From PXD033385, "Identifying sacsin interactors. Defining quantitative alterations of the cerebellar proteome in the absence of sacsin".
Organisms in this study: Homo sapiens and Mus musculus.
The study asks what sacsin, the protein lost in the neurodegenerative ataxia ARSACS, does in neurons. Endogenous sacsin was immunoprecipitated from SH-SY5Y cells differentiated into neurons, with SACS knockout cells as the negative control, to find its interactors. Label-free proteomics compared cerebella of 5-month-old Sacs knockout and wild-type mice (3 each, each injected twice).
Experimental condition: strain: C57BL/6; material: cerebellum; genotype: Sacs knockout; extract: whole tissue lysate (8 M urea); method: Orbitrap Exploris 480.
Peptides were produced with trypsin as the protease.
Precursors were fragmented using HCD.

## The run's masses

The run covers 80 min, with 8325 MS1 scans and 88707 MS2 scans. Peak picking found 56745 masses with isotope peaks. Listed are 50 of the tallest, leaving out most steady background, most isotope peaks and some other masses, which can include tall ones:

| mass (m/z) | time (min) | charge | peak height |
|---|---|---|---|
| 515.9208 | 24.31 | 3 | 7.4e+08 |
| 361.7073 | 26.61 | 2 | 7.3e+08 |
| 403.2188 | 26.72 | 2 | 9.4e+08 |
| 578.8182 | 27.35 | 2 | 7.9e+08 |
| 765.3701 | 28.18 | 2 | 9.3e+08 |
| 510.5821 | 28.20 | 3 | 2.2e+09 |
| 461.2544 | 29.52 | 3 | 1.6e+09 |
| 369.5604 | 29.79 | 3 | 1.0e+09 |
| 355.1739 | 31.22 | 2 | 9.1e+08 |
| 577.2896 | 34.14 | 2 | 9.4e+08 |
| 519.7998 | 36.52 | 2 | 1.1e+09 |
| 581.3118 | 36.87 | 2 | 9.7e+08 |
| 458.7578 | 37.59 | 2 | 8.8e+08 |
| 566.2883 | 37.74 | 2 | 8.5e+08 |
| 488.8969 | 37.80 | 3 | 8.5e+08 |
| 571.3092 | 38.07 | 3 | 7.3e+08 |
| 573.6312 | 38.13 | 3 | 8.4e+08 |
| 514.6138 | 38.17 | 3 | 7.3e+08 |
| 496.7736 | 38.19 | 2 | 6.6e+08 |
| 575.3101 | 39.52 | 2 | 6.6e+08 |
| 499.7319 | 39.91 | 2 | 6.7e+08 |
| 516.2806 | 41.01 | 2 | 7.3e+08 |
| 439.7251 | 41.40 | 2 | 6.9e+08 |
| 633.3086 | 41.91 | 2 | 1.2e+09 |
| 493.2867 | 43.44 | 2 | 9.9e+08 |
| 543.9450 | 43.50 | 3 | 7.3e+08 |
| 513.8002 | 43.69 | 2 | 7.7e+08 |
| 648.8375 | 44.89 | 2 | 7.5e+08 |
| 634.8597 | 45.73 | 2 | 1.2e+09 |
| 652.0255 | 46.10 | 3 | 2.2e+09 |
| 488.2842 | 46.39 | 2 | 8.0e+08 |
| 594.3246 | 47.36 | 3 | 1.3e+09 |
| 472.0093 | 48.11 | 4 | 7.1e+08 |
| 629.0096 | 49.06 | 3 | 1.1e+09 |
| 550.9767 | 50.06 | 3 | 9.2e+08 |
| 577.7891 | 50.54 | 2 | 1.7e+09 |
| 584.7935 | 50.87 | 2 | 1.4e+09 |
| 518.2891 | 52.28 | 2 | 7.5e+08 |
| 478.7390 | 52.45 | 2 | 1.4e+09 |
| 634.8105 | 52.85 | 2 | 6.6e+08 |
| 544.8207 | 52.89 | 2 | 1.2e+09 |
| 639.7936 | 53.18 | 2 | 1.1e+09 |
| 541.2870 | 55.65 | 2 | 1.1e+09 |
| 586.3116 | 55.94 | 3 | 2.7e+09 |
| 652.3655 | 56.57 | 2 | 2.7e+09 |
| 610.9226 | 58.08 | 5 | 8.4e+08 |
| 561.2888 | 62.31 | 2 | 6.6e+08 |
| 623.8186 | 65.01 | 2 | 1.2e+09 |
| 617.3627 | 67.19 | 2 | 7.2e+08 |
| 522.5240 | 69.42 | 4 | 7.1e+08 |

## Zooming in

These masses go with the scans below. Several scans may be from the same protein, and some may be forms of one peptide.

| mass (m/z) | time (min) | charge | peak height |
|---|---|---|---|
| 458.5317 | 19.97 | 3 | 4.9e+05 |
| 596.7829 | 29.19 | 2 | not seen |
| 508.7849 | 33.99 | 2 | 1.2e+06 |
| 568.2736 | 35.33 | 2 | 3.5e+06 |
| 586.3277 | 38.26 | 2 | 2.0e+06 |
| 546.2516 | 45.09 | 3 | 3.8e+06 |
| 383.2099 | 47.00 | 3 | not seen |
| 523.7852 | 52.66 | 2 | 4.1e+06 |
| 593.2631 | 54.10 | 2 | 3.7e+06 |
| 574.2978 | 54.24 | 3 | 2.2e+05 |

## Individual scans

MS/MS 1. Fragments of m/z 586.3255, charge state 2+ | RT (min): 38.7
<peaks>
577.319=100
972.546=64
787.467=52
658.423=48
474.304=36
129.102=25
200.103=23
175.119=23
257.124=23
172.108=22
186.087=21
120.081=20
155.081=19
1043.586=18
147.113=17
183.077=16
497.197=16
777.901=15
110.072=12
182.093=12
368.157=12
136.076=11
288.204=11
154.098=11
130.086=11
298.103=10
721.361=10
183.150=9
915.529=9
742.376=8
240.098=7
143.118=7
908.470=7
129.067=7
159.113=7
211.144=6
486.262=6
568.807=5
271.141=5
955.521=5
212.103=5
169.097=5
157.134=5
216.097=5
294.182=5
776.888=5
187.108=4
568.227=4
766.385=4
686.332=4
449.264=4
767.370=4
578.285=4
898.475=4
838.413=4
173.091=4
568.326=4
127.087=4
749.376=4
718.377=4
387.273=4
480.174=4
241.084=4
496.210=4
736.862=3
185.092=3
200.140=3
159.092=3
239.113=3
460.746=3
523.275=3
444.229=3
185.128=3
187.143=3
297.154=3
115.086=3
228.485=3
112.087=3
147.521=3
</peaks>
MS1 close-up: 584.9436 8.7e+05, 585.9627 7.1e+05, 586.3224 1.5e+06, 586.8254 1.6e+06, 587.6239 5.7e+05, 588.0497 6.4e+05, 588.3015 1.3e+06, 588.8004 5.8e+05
Fragment ions: y1 (175.12); y2 (288.20); y3 (387.27); y4 (474.30); y6 (658.42); y7 (787.47); y8 (915.53); y9 (972.55); y10 (1043.59); b2 (200.10); b3 (257.12); y8-H2O^2 (449.26); y9-NH3 (955.52); b2-H2O (182.09); b2-NH3 (183.08); b3-H2O (239.11); b3-NH3 (240.10); b4-NH3 (368.16); b5-H2O (496.21); b5-NH3 (497.20); b8-H2O (767.37); a2 (172.11); precursor-H2O^2 (577.32); int(AG) (129.07); int(AL-CO) (157.13); int(SV-CO) (159.11); int(SV-H2O) (169.10); int(AL) (185.13); int(GQ) (186.09); int(SV) (187.11); imm R-NH3 (112.09)
Candidates: {"QAGQEALSVLR": "99%"}
From: Methyltransferase HEMK2 (Hemk2, Q6SKR2)

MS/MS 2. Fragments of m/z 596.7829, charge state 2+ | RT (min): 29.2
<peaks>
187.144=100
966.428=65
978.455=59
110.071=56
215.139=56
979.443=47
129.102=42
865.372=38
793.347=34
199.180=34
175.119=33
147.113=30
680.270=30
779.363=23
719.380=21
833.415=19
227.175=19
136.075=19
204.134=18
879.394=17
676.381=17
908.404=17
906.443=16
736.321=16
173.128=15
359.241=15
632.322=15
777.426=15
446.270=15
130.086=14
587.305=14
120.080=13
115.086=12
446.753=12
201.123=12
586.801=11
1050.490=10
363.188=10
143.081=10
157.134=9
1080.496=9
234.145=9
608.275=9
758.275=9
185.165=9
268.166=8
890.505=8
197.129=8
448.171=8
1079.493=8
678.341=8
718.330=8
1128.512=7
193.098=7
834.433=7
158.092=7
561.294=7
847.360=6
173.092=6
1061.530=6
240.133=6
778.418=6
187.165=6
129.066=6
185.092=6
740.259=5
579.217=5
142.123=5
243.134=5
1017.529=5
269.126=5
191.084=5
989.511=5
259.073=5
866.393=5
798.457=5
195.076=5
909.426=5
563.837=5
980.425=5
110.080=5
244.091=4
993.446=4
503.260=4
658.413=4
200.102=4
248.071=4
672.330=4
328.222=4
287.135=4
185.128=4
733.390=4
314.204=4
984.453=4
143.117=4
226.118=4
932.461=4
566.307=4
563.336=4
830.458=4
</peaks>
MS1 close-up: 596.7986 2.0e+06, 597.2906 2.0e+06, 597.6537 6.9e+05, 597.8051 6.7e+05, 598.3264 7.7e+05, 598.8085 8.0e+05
Fragment ions: y1 (175.12); y4 (579.22); y5 (680.27); y6 (793.35); y7 (906.44); y9 (1050.49); b2 (143.08); b3 (200.10); b4 (287.14); y1-NH3 (158.09); b4-H2O (269.13); a2 (115.09)
Candidates: {"AAGSLLTDEC[+57.0215]R": "90%"}
From: ADP-ribose glycohydrolase MACROD1 (Macrod1, Q922B1)

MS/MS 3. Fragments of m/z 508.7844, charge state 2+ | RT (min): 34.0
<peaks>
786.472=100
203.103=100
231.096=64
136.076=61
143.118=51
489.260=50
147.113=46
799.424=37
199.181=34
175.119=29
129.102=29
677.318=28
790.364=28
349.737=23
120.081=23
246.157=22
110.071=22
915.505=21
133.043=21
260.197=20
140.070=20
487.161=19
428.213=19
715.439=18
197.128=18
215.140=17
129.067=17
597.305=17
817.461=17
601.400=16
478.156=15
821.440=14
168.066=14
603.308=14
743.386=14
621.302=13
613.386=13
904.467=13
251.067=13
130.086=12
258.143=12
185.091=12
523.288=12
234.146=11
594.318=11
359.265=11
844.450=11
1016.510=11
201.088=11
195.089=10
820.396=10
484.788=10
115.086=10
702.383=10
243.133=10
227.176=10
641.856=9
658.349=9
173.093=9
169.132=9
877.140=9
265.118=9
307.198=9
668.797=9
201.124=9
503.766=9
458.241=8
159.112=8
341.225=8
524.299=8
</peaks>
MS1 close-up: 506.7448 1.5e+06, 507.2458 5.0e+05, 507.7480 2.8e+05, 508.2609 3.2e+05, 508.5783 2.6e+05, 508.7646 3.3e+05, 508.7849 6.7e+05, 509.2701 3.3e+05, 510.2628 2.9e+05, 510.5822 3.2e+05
Fragment ions: y1 (147.11); y2 (260.20); y3 (359.27); y5 (601.40); y6 (715.44); y7 (786.47); y8 (915.51); b2 (231.10); y1-H2O (129.10); y1-NH3 (130.09); a2 (203.10); int(EANL) (428.21)
Candidates: {"TEANLEVLK": "99%"}
From: Deoxyribonuclease TATDN1 (Tatdn1, Q6P8M1)

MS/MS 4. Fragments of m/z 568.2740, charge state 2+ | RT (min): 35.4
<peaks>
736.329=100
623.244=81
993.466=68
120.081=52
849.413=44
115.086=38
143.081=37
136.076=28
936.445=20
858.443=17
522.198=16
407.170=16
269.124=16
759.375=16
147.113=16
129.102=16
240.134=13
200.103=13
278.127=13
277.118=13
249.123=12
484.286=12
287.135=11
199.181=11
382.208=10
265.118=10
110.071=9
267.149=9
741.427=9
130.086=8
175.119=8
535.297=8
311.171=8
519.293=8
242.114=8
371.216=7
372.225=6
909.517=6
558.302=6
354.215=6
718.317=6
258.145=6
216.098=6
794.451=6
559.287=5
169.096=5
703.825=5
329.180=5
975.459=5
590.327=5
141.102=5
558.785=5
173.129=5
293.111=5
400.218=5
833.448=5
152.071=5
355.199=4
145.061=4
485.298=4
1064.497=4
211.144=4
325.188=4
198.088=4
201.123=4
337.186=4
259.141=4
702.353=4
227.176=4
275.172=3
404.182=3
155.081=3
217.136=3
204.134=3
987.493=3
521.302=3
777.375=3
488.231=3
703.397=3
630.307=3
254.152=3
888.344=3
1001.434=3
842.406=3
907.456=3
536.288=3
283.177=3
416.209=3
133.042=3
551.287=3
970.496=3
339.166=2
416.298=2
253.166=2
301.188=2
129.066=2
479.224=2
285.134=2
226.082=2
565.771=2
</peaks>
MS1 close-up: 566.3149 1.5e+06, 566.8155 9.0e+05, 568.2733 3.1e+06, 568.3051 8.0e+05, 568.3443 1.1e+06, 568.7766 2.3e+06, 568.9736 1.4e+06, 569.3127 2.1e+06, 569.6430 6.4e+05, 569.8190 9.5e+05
Compared with scan 2, this peptide measures about 57.02 Da lighter. Shared peaks include scan 2's b2, b3, b4 and y1. Shifted by that mass: that scan's y4 to 522.20, y5 to 623.24, y6 to 736.33, y7 to 849.41, y9 to 993.47.
Fragment ions: y1 (175.12); y2 (278.13); y3 (407.17); y4 (522.20); y5 (623.24); y6 (736.33); y7 (849.41); y8 (936.45); y9 (993.47); y10 (1064.50); b2 (143.08); b3 (200.10); b4 (287.14); b5 (400.22); y6-H2O (718.32); y7-H2O^2 (416.21); y9-H2O (975.46); y9-H2O^2 (488.23); b4-H2O (269.12); b5-H2O (382.21); a2 (115.09); a4 (259.14); a5 (372.23); int(AG) (129.07); int(GS) (145.06); int(SL-CO) (173.13); int(AGS-H2O) (198.09); int(LL-CO) (199.18); int(SL) (201.12); int(AGS) (216.10); int(LL) (227.18); int(GSL-H2O) (240.13); int(GSL) (258.15); int(AGSL) (329.18)
Candidates: {"AAGSLLTDECR": "99%"}
From: ADP-ribose glycohydrolase MACROD1 (Macrod1, Q922B1)

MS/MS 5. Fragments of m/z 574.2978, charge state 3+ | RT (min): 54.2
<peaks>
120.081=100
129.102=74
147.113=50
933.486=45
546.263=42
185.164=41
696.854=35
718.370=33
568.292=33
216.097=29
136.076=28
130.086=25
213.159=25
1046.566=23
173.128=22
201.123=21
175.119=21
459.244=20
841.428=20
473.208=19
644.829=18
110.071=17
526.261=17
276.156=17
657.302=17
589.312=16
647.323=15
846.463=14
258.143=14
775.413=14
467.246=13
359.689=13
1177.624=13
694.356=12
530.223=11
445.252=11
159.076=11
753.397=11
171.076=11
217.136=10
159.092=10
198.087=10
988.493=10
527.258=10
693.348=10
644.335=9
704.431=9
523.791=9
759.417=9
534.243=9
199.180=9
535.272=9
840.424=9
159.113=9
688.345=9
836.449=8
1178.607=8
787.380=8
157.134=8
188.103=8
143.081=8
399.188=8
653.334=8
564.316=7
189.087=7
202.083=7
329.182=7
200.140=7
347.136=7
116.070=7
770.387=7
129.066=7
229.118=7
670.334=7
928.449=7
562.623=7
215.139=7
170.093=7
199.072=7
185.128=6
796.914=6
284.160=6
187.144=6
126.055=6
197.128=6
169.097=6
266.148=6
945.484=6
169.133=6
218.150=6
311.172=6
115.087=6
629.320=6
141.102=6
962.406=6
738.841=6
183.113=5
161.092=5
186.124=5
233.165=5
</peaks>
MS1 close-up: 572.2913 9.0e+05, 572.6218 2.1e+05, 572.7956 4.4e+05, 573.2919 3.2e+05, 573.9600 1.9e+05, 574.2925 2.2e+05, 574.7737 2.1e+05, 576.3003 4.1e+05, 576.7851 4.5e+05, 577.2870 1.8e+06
Fragment ions: y1 (147.11); y2 (276.16); y4 (534.24); y5 (647.32); y6 (775.41); y7 (846.46); y8 (933.49); y8^2 (467.25); y9 (1046.57); y9^2 (523.79); y10 (1177.62); y10^2 (589.31); y11^2 (653.33); y12^2 (696.85); y13^2 (753.40); y14^2 (796.91); b2 (216.10); b3 (329.18); y1-H2O (129.10); y1-NH3 (130.09); y2-H2O (258.14); y5-H2O (629.32); y11-H2O^2 (644.34); y11-NH3^2 (644.83); y12-NH3^2 (688.35); b2-H2O (198.09); b2-NH3 (199.07); b3-H2O (311.17); b4-NH3 (399.19); b5-H2O (526.26); b6-H2O (657.30); b7-H2O (770.39); b9-H2O (928.45); a2 (188.10); precursor-H2O^3 (568.29); int(SQM) (347.14)
Candidates: {"QSLSQMLSAKLEEEK": "99%"}
From: Coatomer subunit beta (Copb1, Q9JIF7)

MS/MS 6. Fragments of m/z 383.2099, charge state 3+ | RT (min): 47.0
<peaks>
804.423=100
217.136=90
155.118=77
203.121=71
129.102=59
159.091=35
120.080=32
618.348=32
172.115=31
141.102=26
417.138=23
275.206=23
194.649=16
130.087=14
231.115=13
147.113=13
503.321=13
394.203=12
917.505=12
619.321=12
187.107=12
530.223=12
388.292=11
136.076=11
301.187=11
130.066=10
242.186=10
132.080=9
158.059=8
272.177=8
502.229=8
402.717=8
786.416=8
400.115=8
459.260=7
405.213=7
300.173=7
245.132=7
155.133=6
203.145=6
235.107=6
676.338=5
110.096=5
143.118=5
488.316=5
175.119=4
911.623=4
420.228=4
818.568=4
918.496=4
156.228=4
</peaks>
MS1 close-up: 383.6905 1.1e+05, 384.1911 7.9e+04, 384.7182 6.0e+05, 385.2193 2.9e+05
Fragment ions: y1 (147.11); y2 (275.21); y3 (388.29); y3^2 (194.65); y4 (503.32); y5 (618.35); y6 (804.42); y6^2 (402.72); y7 (917.51); y7^2 (459.26); b2 (231.12); y1-H2O (129.10); y1-NH3 (130.09); y6-H2O (786.42); y6-NH3^2 (394.20); a2 (203.12); int(MI-CO) (217.14); int(LK) (242.19); int(MI) (245.13); int(IW-CO) (272.18); int(IW) (300.17); int(WDD) (417.14); int(IWDD) (530.22); imm W (159.09)
Candidates: {"VMIWDDLKK": "99%"}
From: WD repeat domain phosphoinositide-interacting protein 3 (Wdr45b, Q9CR39)

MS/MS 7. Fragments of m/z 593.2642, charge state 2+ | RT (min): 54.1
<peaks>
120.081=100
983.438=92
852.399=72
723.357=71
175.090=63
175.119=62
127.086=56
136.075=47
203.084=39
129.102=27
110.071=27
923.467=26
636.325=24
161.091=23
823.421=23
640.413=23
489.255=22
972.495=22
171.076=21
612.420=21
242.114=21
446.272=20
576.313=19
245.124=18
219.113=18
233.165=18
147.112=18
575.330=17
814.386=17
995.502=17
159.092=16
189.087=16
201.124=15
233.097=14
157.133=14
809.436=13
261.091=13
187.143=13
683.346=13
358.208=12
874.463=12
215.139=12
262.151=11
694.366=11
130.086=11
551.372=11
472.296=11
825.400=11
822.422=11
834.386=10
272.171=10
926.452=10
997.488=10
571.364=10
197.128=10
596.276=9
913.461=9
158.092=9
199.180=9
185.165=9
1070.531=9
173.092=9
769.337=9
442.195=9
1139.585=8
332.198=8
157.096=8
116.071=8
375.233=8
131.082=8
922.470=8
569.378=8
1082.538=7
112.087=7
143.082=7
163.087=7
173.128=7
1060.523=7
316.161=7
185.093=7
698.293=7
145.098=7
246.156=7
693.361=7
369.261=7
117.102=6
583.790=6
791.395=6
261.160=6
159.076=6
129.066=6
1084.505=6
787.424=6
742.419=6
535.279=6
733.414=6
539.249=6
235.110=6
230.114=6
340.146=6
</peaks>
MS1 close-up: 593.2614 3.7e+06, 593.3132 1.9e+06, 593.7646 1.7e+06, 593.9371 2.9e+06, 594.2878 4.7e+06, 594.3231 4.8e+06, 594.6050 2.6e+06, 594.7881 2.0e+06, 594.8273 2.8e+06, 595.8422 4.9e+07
Fragment ions: y1 (175.12); y2 (246.16); y4 (489.26); y5 (636.33); y6 (723.36); y7 (852.40); y8 (983.44); b2 (203.08); y1-NH3 (158.09); y7-H2O (834.39); a2 (175.09); imm R-NH3 (112.09); imm F (120.08); imm W (159.09)
Candidates: {"AMMESFGWAR": "99%"}
From: (Lyso)-N-acylphosphatidylethanolamine lipase (Abhd4, Q8VD66)

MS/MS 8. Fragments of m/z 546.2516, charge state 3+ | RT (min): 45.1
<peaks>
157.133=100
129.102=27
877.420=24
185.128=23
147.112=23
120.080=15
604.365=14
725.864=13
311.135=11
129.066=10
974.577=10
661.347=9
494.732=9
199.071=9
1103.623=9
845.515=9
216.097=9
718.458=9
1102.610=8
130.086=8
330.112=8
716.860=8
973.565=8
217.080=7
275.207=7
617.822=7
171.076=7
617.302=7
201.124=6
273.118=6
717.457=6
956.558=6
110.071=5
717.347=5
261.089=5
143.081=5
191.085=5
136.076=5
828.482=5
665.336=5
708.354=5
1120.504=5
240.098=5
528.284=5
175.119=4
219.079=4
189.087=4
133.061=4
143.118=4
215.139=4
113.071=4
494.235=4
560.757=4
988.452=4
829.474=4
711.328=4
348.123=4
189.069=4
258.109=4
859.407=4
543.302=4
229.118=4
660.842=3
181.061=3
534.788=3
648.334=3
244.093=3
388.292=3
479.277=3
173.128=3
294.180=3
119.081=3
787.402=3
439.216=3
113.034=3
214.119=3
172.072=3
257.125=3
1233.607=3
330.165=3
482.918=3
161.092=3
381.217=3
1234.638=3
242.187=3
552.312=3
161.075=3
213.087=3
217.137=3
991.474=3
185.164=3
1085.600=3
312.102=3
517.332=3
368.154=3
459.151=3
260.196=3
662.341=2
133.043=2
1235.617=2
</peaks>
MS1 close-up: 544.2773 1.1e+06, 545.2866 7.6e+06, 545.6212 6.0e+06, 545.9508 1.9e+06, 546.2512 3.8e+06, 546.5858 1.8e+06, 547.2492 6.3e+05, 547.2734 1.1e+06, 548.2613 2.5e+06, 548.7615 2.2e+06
Fragment ions: y1 (147.11); y2 (294.18); y3 (381.22); y4 (528.28); y5 (665.34); y7 (877.42); y7^2 (439.22); y9 (1120.50); y9^2 (560.76); y10 (1233.61); y10^2 (617.30); y12^2 (711.33); b2 (216.10); b3 (273.12); y1-H2O (129.10); y1-NH3 (130.09); y7-H2O (859.41); y8-NH3 (988.45); y8-H2O^2 (494.24); y8-NH3^2 (494.73); b2-NH3 (199.07); imm H (110.07); imm F (120.08)
Candidates: {"TNGMLDQPDHFSFK": "99%"}
From: General transcription factor 3C polypeptide 1 (Gtf3c1, Q8K284)
Another precursor seems to contribute: AIESMEQQLSELKK, 3+, precursor 545.29. Ions: b2 (185.13); y2 (275.21); y3 (388.29); y4 (517.33); y5 (604.37); y8 (973.57); y9 (1102.61)

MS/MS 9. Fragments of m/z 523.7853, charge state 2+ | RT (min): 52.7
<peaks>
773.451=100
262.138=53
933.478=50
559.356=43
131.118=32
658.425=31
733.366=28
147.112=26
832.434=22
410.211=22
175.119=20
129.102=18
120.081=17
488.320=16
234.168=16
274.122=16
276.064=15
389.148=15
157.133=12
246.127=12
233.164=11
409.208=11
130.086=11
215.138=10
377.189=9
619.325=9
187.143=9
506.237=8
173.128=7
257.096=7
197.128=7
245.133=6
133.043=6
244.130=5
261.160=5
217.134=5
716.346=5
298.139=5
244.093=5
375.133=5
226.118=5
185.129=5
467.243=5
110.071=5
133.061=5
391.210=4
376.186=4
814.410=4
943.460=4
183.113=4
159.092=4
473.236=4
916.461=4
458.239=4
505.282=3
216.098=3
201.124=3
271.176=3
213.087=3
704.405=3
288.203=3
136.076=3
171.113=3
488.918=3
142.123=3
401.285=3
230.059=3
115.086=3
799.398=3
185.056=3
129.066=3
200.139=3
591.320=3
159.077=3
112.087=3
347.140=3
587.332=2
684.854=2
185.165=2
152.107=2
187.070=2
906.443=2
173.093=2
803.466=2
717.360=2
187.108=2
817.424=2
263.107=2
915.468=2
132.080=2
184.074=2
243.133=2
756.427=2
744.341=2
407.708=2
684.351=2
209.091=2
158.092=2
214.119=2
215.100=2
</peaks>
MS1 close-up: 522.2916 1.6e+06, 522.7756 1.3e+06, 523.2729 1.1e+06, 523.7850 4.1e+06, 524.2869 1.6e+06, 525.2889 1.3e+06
Fragment ions: y1 (175.12); y2 (288.20); y3 (401.29); y4 (488.32); y5 (559.36); y6 (658.43); y7 (773.45); y8 (933.48); y8^2 (467.24); b2 (274.12); b3 (389.15); y1-NH3 (158.09); y2-NH3 (271.18); y7-NH3 (756.43); y8-H2O (915.47); y8-NH3 (916.46); y8-H2O^2 (458.24); a2 (246.13); int(C[+57.0215]DV) (375.13); imm R-NH3 (112.09); imm C(cam) (133.04)
Candidates: {"LC[+57.0215]DVASLLR": "99%"}
From: ELAV-like protein (Elavl2, B1AXZ5)

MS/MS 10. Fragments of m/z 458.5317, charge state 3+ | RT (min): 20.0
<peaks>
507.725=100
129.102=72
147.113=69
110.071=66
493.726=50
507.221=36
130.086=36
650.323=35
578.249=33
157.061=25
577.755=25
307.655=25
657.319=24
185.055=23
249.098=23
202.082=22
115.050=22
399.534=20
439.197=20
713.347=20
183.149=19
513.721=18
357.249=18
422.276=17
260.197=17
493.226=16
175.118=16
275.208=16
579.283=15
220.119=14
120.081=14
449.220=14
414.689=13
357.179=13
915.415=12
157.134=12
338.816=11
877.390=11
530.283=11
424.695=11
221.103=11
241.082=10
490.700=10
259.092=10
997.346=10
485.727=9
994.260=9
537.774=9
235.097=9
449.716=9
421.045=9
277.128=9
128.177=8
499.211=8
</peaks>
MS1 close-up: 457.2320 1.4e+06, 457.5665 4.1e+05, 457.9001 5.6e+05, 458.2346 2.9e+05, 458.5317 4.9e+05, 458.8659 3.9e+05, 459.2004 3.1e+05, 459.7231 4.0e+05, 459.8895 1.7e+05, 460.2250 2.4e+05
Fragment ions: y1 (147.11); y2 (275.21); y3 (422.28); y5 (713.35); y5^2 (357.18); y6^2 (414.69); b2 (202.08); y1-H2O (129.10); y1-NH3 (130.09); y8-H2O^2 (513.72); y9-H2O^2 (577.76); y9-NH3^2 (578.25); b2-NH3 (185.06); imm F (120.08)
Candidates: {"SNQESDC[+57.0215]MFKK": "99%"}
From: Glycerol-3-phosphate phosphatase (Pgp, Q8CHP8)

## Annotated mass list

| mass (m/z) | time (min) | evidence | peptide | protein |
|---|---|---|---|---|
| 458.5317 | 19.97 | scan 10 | SNQESDC[+57.0215]MFKK | Pgp |
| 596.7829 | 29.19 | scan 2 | AAGSLLTDEC[+57.0215]R | Macrod1 |
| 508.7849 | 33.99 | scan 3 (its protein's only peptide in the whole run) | TEANLEVLK | Tatdn1 (rests on one peptide) |
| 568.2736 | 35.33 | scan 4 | AAGSLLTDECR | Macrod1 |
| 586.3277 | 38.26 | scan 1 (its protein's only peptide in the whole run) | QAGQEALSVLR | Hemk2 (rests on one peptide) |
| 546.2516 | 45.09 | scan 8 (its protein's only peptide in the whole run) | TNGMLDQPDHFSFK | Gtf3c1 (rests on one peptide) |
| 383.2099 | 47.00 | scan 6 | VMIWDDLKK | Wdr45b |
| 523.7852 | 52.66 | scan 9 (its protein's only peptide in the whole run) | LC[+57.0215]DVASLLR | Elavl2 (rests on one peptide) |
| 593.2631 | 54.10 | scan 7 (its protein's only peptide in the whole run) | AMMESFGWAR | Abhd4 (rests on one peptide) |
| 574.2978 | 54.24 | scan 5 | QSLSQMLSAKLEEEK | Copb1 |